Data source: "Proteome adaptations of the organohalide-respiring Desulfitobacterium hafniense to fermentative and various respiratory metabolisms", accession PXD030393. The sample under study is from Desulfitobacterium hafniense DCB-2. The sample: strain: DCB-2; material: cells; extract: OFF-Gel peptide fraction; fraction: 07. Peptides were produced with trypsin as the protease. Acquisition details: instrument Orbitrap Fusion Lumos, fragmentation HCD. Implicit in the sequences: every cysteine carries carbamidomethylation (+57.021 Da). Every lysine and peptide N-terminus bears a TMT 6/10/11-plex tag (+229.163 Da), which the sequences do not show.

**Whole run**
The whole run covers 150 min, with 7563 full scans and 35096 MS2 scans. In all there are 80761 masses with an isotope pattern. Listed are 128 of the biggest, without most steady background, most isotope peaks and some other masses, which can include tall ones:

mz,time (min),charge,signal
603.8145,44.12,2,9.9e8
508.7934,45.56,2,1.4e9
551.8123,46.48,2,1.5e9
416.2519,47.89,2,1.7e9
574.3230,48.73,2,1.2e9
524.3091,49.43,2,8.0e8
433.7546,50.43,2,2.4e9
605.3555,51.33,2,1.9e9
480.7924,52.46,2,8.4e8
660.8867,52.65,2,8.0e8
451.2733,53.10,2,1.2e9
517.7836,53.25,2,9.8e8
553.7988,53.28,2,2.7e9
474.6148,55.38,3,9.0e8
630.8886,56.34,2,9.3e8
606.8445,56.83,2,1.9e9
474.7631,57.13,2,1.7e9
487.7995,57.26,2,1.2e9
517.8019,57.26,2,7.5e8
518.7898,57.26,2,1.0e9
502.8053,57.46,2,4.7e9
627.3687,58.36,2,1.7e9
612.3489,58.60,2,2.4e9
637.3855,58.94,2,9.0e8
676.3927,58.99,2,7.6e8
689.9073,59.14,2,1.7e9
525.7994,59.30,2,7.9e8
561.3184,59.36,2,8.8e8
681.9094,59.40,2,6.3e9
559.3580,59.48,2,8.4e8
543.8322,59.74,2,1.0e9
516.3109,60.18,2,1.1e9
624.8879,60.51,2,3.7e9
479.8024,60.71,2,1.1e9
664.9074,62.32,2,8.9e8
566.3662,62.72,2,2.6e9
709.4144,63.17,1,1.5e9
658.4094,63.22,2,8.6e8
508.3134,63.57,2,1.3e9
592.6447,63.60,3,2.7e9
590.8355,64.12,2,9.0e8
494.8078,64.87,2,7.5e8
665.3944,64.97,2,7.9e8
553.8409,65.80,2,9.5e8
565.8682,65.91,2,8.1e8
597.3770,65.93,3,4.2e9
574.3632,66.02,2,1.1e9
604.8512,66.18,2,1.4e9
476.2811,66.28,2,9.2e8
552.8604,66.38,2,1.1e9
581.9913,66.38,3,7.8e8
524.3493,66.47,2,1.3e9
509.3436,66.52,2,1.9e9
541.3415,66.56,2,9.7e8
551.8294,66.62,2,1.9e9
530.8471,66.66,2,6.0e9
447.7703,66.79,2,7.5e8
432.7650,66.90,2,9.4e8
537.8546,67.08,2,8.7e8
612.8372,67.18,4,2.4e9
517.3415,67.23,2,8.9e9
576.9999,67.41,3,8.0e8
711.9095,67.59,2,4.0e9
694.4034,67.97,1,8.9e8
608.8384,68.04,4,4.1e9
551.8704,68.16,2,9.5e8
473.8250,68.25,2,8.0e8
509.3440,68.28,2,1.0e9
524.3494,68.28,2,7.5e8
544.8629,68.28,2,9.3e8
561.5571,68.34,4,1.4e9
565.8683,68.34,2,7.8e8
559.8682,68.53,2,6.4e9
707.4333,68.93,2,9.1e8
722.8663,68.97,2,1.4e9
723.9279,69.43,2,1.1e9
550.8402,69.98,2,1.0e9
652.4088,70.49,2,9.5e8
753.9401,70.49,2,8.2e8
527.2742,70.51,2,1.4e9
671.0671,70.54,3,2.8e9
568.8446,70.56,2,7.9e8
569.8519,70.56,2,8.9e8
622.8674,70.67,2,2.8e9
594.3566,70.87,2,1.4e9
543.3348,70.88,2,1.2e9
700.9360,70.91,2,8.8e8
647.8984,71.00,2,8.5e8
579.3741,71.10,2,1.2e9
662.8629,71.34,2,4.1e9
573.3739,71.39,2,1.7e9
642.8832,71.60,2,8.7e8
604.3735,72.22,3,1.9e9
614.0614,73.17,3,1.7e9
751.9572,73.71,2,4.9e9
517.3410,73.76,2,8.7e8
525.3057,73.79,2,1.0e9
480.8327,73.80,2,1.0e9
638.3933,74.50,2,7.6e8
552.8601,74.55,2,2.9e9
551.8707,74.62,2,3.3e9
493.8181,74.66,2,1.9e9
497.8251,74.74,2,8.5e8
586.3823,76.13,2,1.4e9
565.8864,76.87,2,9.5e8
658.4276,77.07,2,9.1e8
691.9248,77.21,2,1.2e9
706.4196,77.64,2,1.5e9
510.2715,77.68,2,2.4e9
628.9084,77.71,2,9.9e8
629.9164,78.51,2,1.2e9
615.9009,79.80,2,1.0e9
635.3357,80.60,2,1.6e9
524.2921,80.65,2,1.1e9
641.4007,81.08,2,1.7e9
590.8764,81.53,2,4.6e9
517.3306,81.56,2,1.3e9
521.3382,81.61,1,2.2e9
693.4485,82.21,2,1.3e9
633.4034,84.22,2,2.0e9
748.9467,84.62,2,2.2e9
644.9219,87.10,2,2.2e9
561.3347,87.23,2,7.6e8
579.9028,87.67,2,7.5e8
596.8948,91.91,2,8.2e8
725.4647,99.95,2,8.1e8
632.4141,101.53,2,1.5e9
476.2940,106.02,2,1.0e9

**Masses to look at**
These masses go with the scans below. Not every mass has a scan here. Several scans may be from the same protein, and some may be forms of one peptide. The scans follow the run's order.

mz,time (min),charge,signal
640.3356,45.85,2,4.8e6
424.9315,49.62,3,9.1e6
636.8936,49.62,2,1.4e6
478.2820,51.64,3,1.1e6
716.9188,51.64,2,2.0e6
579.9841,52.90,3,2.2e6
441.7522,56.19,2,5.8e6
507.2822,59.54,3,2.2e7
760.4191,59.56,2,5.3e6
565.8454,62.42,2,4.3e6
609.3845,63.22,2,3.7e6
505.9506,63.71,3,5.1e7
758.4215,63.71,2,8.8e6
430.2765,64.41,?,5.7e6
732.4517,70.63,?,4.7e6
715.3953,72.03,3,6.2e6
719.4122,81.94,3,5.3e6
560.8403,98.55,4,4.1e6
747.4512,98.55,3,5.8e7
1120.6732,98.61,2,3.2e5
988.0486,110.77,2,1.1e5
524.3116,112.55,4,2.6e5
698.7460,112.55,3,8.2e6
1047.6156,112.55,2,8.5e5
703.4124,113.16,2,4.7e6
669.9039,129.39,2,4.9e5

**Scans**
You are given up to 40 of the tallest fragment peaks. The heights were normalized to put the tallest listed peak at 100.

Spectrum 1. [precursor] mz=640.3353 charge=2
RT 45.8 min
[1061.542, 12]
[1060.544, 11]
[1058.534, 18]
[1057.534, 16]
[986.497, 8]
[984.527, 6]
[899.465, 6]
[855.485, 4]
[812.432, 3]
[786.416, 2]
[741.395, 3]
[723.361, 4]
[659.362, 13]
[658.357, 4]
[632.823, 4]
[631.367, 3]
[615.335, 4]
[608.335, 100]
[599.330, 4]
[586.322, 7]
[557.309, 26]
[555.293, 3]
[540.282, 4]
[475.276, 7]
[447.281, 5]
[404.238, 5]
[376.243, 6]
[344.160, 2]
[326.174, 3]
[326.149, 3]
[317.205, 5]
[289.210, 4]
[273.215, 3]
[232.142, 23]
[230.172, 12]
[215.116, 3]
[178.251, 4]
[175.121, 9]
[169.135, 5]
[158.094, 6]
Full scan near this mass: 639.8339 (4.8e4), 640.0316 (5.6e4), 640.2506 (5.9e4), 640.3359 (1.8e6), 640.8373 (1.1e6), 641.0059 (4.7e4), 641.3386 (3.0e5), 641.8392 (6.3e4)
Ions assigned:
- 158.09: y1-NH3
- 175.12: y1
- 215.12: y2-NH3
- 230.17: intact tag
- 232.14: y2
- 289.21: a1
- 317.21: b1
- 326.17: internal-PVE
- 344.16: y3-NH3
- 376.24: a2
- 404.24: b2
- 447.28: a3
- 475.28: b3
- 540.28: y5-NH3
- 557.31: y5
- 608.34: p-CH4SO++
- 658.36: y6
- 659.36: b5-CH4SO
- 723.36: b5
- 741.40: y7-CH4SO
- 812.43: y8-CH4SO
- 855.49: b7-CH4SO
- 899.47: y9-CH4SO
- 984.53: b8-CH4SO
Best hit: SSAM[Oxidation]TPVEGR, probability 99%
Source protein: Probable peptidoglycan glycosyltransferase FtsW (Dhaf_3384, B8G2Q2)

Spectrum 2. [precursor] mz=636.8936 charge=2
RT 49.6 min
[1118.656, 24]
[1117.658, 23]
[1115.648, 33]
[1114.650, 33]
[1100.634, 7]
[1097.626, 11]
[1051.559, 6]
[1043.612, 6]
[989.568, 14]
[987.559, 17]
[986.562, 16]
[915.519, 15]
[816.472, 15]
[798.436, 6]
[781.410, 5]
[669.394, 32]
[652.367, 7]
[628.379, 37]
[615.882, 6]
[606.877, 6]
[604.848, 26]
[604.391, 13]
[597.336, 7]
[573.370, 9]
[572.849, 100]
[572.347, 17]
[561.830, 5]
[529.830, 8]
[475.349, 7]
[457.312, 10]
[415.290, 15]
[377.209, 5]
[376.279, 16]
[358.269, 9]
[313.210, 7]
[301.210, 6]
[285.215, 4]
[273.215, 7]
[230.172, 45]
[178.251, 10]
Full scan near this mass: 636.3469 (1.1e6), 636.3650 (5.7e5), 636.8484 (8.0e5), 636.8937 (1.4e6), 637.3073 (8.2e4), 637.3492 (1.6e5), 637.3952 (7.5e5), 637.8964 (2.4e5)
Ions assigned:
- 230.17: intact tag
- 273.22: a1
- 301.21: b1
- 358.27: y1-H2O
- 376.28: y1
- 457.31: b2
- 475.35: y2
- 604.39: y3
- 628.38: p-NH3++
- 652.37: b4-NH3
- 669.39: b4
- 781.41: b5-NH3
- 798.44: b5
- 816.47: y5
Best hit: ARPDEVK, probability 99%
Source protein: Cell divisionFtsK/SpoIIIE (Dhaf_3131, B8G093)

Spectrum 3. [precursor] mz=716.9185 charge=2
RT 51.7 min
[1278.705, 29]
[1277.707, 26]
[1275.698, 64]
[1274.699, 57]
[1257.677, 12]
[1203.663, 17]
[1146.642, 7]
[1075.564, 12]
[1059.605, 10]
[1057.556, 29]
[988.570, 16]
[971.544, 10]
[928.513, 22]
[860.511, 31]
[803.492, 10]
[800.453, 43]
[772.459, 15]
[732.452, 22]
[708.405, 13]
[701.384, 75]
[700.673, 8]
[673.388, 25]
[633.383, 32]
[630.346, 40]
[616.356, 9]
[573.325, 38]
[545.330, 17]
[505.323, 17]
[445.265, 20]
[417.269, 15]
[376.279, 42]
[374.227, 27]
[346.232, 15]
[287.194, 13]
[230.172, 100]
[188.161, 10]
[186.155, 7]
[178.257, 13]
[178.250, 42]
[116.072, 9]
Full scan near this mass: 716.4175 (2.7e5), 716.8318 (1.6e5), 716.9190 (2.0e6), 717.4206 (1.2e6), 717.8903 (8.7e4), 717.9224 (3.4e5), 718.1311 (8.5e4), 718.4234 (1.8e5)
Ions assigned:
- 230.17: intact tag
- 287.19: b1
- 346.23: a2
- 374.23: b2
- 376.28: y1
- 417.27: a3
- 445.27: b3
- 505.32: y2
- 545.33: a4
- 573.33: b4
- 616.36: y3-NH3
- 630.35: b5
- 633.38: y3
- 673.39: a6
- 701.38: b6
- 708.41: p-NH3++
- 732.45: y4
- 772.46: a7
- 800.45: b7
- 803.49: y5
- 860.51: y6
- 928.51: b8
- 971.54: y7-NH3
- 988.57: y7
- 1057.56: b9
- 1059.61: y8
- 1146.64: y9
Best hit: GSAQGAVQEK, probability 99%
Source protein: Uncharacterized protein (Dhaf_0992, B8FYG5)

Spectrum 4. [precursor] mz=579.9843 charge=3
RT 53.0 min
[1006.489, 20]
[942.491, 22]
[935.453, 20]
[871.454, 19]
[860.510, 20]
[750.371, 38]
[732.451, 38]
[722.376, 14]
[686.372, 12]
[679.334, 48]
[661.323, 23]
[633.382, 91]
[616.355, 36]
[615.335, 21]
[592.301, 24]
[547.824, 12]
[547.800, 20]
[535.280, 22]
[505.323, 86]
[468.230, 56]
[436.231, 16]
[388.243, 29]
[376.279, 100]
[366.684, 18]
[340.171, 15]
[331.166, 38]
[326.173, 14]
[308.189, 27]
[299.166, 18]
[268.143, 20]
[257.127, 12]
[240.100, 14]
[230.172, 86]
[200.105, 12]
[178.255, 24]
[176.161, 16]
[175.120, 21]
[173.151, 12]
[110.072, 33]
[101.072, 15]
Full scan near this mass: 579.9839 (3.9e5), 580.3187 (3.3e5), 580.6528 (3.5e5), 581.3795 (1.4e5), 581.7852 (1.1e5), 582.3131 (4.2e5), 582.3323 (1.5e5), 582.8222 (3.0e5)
Compared with scan 3, this peptide measures about 305.11 Da heavier. Shared peaks include that scan's y1, y2, y3, y4 and y6. Shifted by that mass: scan 3's b1 to 592.30 (b4 here), b2 to 679.33 (b5 here), b3 to 750.37 (b6 here), b5 to 935.45 (b8 here), b6 to 1006.49 (b9 here).
Ions assigned:
- 101.07: imm(Q)
- 200.11: internal-AQ
- 230.17: intact tag
- 257.13: internal-AQG
- 308.19: y3-H2O++
- 376.28: y1
- 388.24: b2
- 505.32: y2
- 535.28: b3
- 592.30: b4
- 615.34: b5-CH4SO
- 616.36: y3-NH3
- 633.38: y3
- 661.32: b5-H2O
- 679.33: b5
- 686.37: b6-CH4SO
- 722.38: a6
- 732.45: y4
- 750.37: b6
- 860.51: y6
- 871.45: b8-CH4SO
- 935.45: b8
- 942.49: b9-CH4SO
- 1006.49: b9
Best hit: SAM[Oxidation]GSAQGAVQEK, probability 99%
Source protein: Uncharacterized protein (Dhaf_0992, B8FYG5)

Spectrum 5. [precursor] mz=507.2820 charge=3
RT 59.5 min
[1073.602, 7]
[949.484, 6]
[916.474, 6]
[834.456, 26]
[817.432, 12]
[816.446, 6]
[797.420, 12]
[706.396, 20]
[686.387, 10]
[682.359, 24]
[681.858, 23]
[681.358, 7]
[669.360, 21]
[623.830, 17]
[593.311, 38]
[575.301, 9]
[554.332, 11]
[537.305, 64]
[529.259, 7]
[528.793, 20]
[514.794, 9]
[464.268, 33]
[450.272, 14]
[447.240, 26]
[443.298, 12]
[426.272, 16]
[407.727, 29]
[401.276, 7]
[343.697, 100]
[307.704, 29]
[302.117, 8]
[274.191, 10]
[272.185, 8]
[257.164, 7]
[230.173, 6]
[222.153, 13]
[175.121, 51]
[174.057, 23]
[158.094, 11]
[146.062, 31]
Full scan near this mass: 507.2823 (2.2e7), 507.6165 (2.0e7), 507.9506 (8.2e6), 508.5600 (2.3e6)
Ions assigned:
- 158.09: y1-NH3
- 175.12: y1
- 222.15: b2++
- 230.17: intact tag
- 257.16: y2-NH3
- 274.19: y2
- 343.70: b4++
- 407.73: b5++
- 426.27: b2-NH3
- 443.30: b2
- 447.24: y3-NH3
- 464.27: y3
- 528.79: b7++
- 554.33: b3-NH3
- 575.30: y4-H2O
- 593.31: y4
- 623.83: b8++
- 669.36: b4-NH3
- 686.39: b4
- 706.40: y5
- 797.42: b5-NH3
- 816.45: y6-H2O
- 817.43: y6-NH3
- 834.46: y6
- 949.48: y7
Best hit: GRQDQIEW[Trp->Kynurenin]VR, probability 90%
Source protein: Precorrin-3B C17-methyltransferase (Dhaf_1300, B8G238)

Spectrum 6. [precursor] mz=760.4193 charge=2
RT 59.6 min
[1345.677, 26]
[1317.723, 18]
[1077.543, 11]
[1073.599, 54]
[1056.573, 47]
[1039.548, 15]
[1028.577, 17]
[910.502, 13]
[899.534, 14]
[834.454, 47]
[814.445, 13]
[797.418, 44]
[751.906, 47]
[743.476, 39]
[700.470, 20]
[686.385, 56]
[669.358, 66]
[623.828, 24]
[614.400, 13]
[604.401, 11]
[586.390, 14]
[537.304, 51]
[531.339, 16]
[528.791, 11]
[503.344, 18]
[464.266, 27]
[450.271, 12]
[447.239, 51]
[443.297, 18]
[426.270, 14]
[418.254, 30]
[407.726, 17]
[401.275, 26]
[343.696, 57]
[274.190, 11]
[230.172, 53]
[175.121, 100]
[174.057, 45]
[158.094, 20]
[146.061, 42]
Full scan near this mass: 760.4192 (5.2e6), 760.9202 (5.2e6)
Same neutral mass as scan 5, in a different charge state and at about the same time. The peaks in common include that scan's b4, b5++, b7++, b8++, y1, y2, y3 and y6.
Ions assigned:
- 158.09: y1-NH3
- 175.12: y1
- 230.17: intact tag
- 274.19: y2
- 407.73: b5++
- 426.27: b2-NH3
- 443.30: b2
- 447.24: y3-NH3
- 464.27: y3
- 528.79: b7++
- 623.83: b8++
- 669.36: b4-NH3
- 686.39: b4
- 751.91: p-NH3++
- 797.42: b5-NH3
- 814.45: b5
- 834.45: y6
- 910.50: b6-NH3
- 1028.58: a7
- 1039.55: b7-NH3
- 1056.57: b7
- 1077.54: y8
Best hit: GRQDQIEW[Trp->Kynurenin]VR, probability 90%
Source protein: Precorrin-3B C17-methyltransferase (Dhaf_1300, B8G238)

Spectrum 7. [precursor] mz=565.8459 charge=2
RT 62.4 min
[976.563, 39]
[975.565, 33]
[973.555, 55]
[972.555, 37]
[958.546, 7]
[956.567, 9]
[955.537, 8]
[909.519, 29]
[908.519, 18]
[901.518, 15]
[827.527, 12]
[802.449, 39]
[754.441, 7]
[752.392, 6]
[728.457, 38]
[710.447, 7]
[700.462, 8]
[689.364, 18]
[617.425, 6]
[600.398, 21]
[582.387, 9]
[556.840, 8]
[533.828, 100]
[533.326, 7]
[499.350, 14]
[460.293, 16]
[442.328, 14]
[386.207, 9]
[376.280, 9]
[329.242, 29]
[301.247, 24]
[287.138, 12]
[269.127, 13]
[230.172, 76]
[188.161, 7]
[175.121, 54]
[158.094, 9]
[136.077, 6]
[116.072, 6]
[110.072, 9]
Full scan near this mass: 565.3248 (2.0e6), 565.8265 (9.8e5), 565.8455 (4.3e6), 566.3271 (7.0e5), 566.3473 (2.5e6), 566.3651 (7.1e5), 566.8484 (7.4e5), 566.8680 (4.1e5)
Ions assigned:
- 158.09: y1-NH3
- 175.12: y1
- 230.17: intact tag
- 287.14: y2-NH3
- 301.25: a1
- 329.24: b1
- 386.21: y3-NH3
- 442.33: b2
- 499.35: b3
- 556.84: p-H2O++
- 582.39: b4-H2O
- 600.40: b4
- 689.36: y6
- 700.46: a5
- 710.45: b5-H2O
- 728.46: b5
- 802.45: y7
- 827.53: b6
- 956.57: b7
Best hit: VIGTQVER, probability 99%
Source protein: Polysaccharide deacetylase (Dhaf_4727, B8FYX0)

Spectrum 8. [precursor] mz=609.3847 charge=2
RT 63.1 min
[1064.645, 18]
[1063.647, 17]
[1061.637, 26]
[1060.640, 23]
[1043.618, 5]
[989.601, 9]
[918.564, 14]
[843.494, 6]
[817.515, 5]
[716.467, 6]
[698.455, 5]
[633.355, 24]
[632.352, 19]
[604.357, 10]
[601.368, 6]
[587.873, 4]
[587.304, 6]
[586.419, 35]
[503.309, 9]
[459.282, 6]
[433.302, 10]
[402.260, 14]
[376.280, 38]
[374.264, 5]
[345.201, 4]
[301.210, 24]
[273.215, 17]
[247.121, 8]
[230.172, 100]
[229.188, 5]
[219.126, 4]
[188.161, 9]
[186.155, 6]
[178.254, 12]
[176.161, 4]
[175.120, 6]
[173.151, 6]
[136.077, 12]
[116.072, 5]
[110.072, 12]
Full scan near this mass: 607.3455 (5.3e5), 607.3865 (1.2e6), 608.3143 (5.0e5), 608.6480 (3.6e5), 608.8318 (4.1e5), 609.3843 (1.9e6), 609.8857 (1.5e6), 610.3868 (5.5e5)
Ions assigned:
- 230.17: intact tag
- 273.22: a1
- 301.21: b1
- 374.26: a2
- 376.28: y1
- 402.26: b2
- 459.28: y6++
- 503.31: b3
- 586.42: y3
- 604.36: a4
- 632.35: b4
Best hit: ATTEPLK, probability 95%
Source protein: Cell divisionFtsK/SpoIIIE (Dhaf_3131, B8G093)

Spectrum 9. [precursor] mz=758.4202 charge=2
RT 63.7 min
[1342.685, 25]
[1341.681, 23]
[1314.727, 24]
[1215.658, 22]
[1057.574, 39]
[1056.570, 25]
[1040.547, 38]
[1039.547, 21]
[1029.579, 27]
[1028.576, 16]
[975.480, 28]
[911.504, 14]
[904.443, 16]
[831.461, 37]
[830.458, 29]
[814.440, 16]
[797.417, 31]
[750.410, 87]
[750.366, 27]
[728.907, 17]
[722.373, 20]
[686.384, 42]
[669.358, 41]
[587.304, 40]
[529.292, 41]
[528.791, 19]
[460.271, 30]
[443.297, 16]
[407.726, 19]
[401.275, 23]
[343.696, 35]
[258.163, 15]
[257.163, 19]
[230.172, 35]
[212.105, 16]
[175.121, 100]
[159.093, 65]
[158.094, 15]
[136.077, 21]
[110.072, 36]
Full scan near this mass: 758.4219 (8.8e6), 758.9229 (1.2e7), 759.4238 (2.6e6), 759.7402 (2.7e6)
Relative to scan 6, the neutral mass is about 4.00 Da lighter. The peaks in common include that scan's b2, b4, b5, b5++, b7, b7++ and y1. Moved by the same mass: scan 6's y3 to 460.27, y6 to 830.46.
Ions assigned:
- 158.09: y1-NH3
- 159.09: imm(W)
- 175.12: y1
- 230.17: intact tag
- 257.16: y2-NH3
- 407.73: b5++
- 443.30: b2
- 460.27: y3
- 528.79: b7++
- 669.36: b4-NH3
- 686.38: b4
- 797.42: b5-NH3
- 814.44: b5
- 830.46: y6
- 1028.58: a7
- 1039.55: b7-NH3
- 1056.57: b7
Best hit: GRQDQIEWVR, probability 99%
Source protein: Precorrin-3B C17-methyltransferase (Dhaf_1300, B8G238)

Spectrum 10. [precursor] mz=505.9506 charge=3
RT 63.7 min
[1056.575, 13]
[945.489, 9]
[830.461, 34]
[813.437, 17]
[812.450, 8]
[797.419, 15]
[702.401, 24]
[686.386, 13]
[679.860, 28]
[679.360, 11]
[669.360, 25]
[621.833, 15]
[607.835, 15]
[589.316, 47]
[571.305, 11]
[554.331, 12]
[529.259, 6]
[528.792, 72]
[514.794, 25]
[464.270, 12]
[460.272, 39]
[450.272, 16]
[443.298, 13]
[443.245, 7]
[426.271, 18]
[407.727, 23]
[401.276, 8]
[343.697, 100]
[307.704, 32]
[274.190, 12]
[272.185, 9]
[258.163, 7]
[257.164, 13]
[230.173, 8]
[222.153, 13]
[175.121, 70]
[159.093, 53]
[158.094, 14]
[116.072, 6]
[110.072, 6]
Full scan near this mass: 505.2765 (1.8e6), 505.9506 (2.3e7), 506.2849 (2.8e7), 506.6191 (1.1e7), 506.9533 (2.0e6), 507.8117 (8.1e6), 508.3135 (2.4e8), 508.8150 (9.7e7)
Same neutral mass as scan 9, at another charge and at about the same time. Shared peaks include that scan's b2, b4, b5++, b7, b7++, y1, y3 and y6.
Ions assigned:
- 158.09: y1-NH3
- 159.09: imm(W)
- 175.12: y1
- 222.15: b2++
- 230.17: intact tag
- 257.16: y2-NH3
- 274.19: y2
- 343.70: b4++
- 407.73: b5++
- 426.27: b2-NH3
- 443.25: y3-NH3
- 443.30: b2
- 460.27: y3
- 464.27: b6++
- 528.79: b7++
- 554.33: b3-NH3
- 571.31: y4-H2O
- 589.32: y4
- 621.83: b8++
- 669.36: b4-NH3
- 686.39: b4
- 702.40: y5
- 797.42: b5-NH3
- 812.45: y6-H2O
- 813.44: y6-NH3
- 830.46: y6
- 945.49: y7
- 1056.58: b7
Best hit: GRQDQIEWVR, probability 99%
Source protein: Precorrin-3B C17-methyltransferase (Dhaf_1300, B8G238)

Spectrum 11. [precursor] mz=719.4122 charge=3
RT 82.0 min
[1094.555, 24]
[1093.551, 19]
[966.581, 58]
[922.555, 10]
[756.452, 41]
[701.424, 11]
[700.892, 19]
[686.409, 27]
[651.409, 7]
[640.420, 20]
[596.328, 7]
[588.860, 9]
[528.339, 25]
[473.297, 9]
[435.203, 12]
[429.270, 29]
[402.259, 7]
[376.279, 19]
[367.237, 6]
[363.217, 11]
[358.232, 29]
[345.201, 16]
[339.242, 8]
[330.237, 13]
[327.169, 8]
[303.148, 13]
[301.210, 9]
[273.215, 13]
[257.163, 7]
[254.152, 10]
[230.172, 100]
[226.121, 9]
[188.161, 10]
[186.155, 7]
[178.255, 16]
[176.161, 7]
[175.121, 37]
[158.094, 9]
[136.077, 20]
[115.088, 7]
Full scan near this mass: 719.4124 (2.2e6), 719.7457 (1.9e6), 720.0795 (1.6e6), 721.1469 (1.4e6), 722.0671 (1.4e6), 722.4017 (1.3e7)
Ions assigned:
- 136.08: imm(Y)
- 158.09: y1-NH3
- 175.12: y1
- 226.12: internal-PQ
- 230.17: intact tag
- 254.15: internal-PVG
- 257.16: y2-NH3
- 327.17: internal-PQT
- 330.24: a1
- 358.23: b1
- 367.24: internal-PVGI
- 429.27: b2
- 435.20: internal-DYR
- 528.34: b3
- 640.42: y6
- 700.89: y12++
- 756.45: b5
- 966.58: y9
Best hit: QAVLDYRDPQTPVGIVR, probability 90%
Source protein: Precorrin-3B C17-methyltransferase (Dhaf_1300, B8G238)

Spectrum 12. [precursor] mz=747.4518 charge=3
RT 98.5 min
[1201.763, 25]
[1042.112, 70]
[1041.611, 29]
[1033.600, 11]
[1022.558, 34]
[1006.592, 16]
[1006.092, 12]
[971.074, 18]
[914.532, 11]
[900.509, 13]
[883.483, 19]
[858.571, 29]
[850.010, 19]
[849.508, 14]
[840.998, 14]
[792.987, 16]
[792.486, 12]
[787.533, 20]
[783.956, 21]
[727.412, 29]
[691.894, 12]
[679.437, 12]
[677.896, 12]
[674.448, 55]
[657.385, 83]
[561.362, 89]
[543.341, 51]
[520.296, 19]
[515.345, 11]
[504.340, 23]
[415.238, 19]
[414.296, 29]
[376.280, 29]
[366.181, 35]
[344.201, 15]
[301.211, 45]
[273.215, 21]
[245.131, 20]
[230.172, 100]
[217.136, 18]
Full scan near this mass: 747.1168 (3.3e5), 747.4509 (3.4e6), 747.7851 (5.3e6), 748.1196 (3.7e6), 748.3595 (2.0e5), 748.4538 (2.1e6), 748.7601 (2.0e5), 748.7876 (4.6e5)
Ions assigned:
- 217.14: internal-PF-CO
- 230.17: intact tag
- 245.13: internal-PF
- 273.22: a1
- 301.21: b1
- 344.20: internal-PFV
- 376.28: y1
- 414.30: b2
- 415.24: internal-PFVA
- 504.34: y3
- 515.35: a3
- 520.30: b7++
- 543.34: b3
- 561.36: y4
- 657.39: b4
- 674.45: y5
- 679.44: y11++
- 691.89: b10++
- 727.41: b11++
- 783.96: b12++
- 787.53: y6
- 792.49: y13++
- 792.99: y13++ 13C
- 841.00: y14-NH3++
- 849.51: y14++
- 850.01: y14++ 13C
- 858.57: y7
- 883.48: b6
- 1022.56: b7-NH3
- 1201.76: y10
Best hit: ALENPERPFVAIIGGAK, probability 99%
Source protein: Phosphoglycerate kinase (pgk, B8FXW2)

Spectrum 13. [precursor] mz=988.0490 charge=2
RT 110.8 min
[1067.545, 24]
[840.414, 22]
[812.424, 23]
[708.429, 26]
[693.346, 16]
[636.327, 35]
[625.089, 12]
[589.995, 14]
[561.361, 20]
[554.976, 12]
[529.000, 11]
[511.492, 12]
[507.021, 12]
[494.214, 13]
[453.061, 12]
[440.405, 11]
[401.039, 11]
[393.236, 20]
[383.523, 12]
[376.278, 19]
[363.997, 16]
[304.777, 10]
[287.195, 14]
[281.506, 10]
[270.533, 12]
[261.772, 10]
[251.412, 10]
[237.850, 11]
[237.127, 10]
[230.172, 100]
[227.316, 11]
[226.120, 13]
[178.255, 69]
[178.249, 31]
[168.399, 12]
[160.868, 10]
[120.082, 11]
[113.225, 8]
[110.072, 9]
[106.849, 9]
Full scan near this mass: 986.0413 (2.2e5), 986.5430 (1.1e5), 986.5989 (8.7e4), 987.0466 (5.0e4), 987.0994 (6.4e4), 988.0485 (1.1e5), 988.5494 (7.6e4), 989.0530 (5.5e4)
Ions assigned:
- 120.08: imm(F)
- 230.17: intact tag
- 376.28: y1
- 393.24: b1
- 561.36: y3
- 636.33: b3
- 693.35: b4
- 708.43: y4
- 812.42: a5
- 840.41: b5
- 1067.55: b7
Best hit: YQN[Deamidated]GFINSIFGQK, probability 85%; alternatively YQ[Deamidated]NGFINSIFGQK, probability 15%
Source protein: Uncharacterized protein (Dhaf_0992, B8FYG5)

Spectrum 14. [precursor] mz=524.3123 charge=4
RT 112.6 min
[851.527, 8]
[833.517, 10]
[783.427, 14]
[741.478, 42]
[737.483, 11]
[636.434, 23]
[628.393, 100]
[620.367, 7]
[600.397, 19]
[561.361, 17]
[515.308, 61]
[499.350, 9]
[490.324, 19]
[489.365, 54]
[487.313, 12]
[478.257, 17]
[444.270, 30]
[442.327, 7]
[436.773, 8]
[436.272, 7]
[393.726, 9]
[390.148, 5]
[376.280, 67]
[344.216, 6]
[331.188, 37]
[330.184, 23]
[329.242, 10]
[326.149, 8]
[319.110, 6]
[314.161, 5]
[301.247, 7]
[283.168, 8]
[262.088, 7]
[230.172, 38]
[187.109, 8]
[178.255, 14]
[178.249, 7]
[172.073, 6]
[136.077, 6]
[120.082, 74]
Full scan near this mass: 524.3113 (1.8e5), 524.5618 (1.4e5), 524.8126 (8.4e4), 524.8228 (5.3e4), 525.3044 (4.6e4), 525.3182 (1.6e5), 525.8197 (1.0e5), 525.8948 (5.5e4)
Ions assigned:
- 120.08: imm(F)
- 172.07: internal-GGG
- 230.17: intact tag
- 262.09: internal-GGM[Oxidation]
- 301.25: a1
- 319.11: internal-GGGM[Oxidation]
- 329.24: b1
- 376.28: y1
- 390.15: internal-GM[Oxidation]AN
- 444.27: b2
- 487.31: a3
- 489.37: y2
- 515.31: b3
- 600.40: a4
- 628.39: b4
- 636.43: y3
- 737.48: y4
- 741.48: b5
- 833.52: y5-H2O
- 851.53: y5
Best hit: VDALIIGGGM[Oxidation]ANTFLK, probability 99%
Source protein: Phosphoglycerate kinase (pgk, B8FXW2)

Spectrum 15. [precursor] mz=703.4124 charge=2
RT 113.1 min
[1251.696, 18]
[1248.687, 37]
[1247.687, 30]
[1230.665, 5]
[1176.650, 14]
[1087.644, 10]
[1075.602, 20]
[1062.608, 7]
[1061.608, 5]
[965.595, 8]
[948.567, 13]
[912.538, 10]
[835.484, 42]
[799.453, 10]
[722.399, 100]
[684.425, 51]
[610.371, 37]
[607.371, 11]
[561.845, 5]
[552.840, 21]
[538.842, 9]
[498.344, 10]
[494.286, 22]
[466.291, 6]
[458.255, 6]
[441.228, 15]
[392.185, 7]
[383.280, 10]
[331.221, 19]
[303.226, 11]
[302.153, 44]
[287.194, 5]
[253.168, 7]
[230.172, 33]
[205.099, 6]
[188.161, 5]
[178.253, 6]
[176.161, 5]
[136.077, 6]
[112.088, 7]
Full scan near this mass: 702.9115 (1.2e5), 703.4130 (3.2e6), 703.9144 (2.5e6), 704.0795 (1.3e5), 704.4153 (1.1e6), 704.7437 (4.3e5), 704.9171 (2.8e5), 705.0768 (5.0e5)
Ions assigned:
- 112.09: imm(R-NH3)
- 136.08: imm(Y)
- 205.10: y1
- 230.17: intact tag
- 302.15: y2
- 303.23: a1
- 331.22: b1
- 383.28: internal-LIR
- 392.19: internal-YID
- 441.23: y3-NH3
- 458.26: y3
- 466.29: a2
- 494.29: b2
- 552.84: b7++
- 607.37: b3
- 684.43: y5
- 722.40: b4
- 799.45: y6
- 835.48: b5
- 912.54: y7
- 948.57: b6
- 1075.60: y8
- 1087.64: b7-NH3
Best hit: TYIDLIRPW, probability 99%
Source protein: Precorrin-3B C17-methyltransferase (Dhaf_1300, B8G238)

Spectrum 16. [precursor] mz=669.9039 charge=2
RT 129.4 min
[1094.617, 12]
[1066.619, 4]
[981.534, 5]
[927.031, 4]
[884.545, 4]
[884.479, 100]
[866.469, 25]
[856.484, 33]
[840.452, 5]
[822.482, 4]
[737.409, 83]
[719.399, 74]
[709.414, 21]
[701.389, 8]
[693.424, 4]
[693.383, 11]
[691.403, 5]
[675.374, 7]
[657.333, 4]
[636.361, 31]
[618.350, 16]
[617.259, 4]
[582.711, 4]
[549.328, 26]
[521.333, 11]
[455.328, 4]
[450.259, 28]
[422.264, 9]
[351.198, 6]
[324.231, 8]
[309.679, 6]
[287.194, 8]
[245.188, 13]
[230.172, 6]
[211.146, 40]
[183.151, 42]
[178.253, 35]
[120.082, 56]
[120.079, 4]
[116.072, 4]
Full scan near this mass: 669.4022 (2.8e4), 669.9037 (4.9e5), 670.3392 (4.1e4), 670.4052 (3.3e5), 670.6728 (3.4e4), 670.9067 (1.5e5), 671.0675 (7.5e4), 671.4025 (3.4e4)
Ions assigned:
- 120.08: imm(F)
- 183.15: internal-PL-CO
- 211.15: internal-PL
- 230.17: intact tag
- 245.19: y2
- 287.19: b1
- 324.23: internal-PLL
- 422.26: a2
- 450.26: b2
- 455.33: y4
- 521.33: a3
- 549.33: b3
- 618.35: b4-H2O
- 636.36: b4
- 709.41: a5
- 719.40: b5-H2O
- 737.41: b5
- 856.48: a6
- 866.47: b6-H2O
- 884.48: b6
- 981.53: b7
- 1066.62: a8
- 1094.62: b8
Best hit: GYVSTFPLLL, probability 99%
Source protein: Uncharacterized protein (Dhaf_0992, B8FYG5)

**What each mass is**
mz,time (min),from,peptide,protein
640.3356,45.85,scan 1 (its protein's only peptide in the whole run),SSAM[Oxidation]TPVEGR,Probable peptidoglycan glycosyltransferase FtsW (B8G2Q2) (rests on one peptide)
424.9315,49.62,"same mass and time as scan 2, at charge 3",ARPDEVK,Cell divisionFtsK/SpoIIIE (B8G093)
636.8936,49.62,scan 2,ARPDEVK,Cell divisionFtsK/SpoIIIE (B8G093)
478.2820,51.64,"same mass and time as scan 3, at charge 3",GSAQGAVQEK,Uncharacterized protein (B8FYG5)
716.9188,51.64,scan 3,GSAQGAVQEK,Uncharacterized protein (B8FYG5)
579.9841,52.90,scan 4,SAM[Oxidation]GSAQGAVQEK,Uncharacterized protein (B8FYG5)
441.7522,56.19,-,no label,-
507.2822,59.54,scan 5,GRQDQIEW[Trp->Kynurenin]VR,Precorrin-3B C17-methyltransferase (B8G238)
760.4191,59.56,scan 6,GRQDQIEW[Trp->Kynurenin]VR,Precorrin-3B C17-methyltransferase (B8G238)
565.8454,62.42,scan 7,VIGTQVER,Polysaccharide deacetylase (B8FYX0)
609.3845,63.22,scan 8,ATTEPLK,Cell divisionFtsK/SpoIIIE (B8G093)
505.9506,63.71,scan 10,GRQDQIEWVR,Precorrin-3B C17-methyltransferase (B8G238)
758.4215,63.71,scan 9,GRQDQIEWVR,Precorrin-3B C17-methyltransferase (B8G238)
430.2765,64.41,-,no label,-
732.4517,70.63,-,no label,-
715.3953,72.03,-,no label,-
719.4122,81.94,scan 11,QAVLDYRDPQTPVGIVR,Precorrin-3B C17-methyltransferase (B8G238)
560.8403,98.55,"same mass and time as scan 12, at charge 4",ALENPERPFVAIIGGAK,pgk
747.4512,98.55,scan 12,ALENPERPFVAIIGGAK,pgk
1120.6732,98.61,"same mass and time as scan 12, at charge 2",ALENPERPFVAIIGGAK,pgk
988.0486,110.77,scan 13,YQN[Deamidated]GFINSIFGQK (site uncertain),Uncharacterized protein (B8FYG5)
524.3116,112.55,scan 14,VDALIIGGGM[Oxidation]ANTFLK,pgk
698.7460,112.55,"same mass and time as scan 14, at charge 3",VDALIIGGGM[Oxidation]ANTFLK,pgk
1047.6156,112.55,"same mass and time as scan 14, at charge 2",VDALIIGGGM[Oxidation]ANTFLK,pgk
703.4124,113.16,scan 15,TYIDLIRPW,Precorrin-3B C17-methyltransferase (B8G238)
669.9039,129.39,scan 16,GYVSTFPLLL,Uncharacterized protein (B8FYG5)

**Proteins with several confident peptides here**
- Scans 2 and 8: 2 peptides of Cell divisionFtsK/SpoIIIE (Dhaf_3131, B8G093). These scans cover residues 223-229 and 475-481 of its 779 residues.
- Scans 3, 4, 13 and 16: 4 peptides of Uncharacterized protein (Dhaf_0992, B8FYG5). These scans cover residues 308-320 and 378-400 of its 533 residues.
- Scans 5, 6, 9, 10, 11 and 15: 3 peptides of Precorrin-3B C17-methyltransferase (Dhaf_1300, B8G238). These scans cover residues 45-53 and 177-203 of its 253 residues.
- Scans 12 and 14: 2 peptides of Phosphoglycerate kinase (pgk, B8FXW2). These scans cover residues 183-199 and 214-229 of its 395 residues.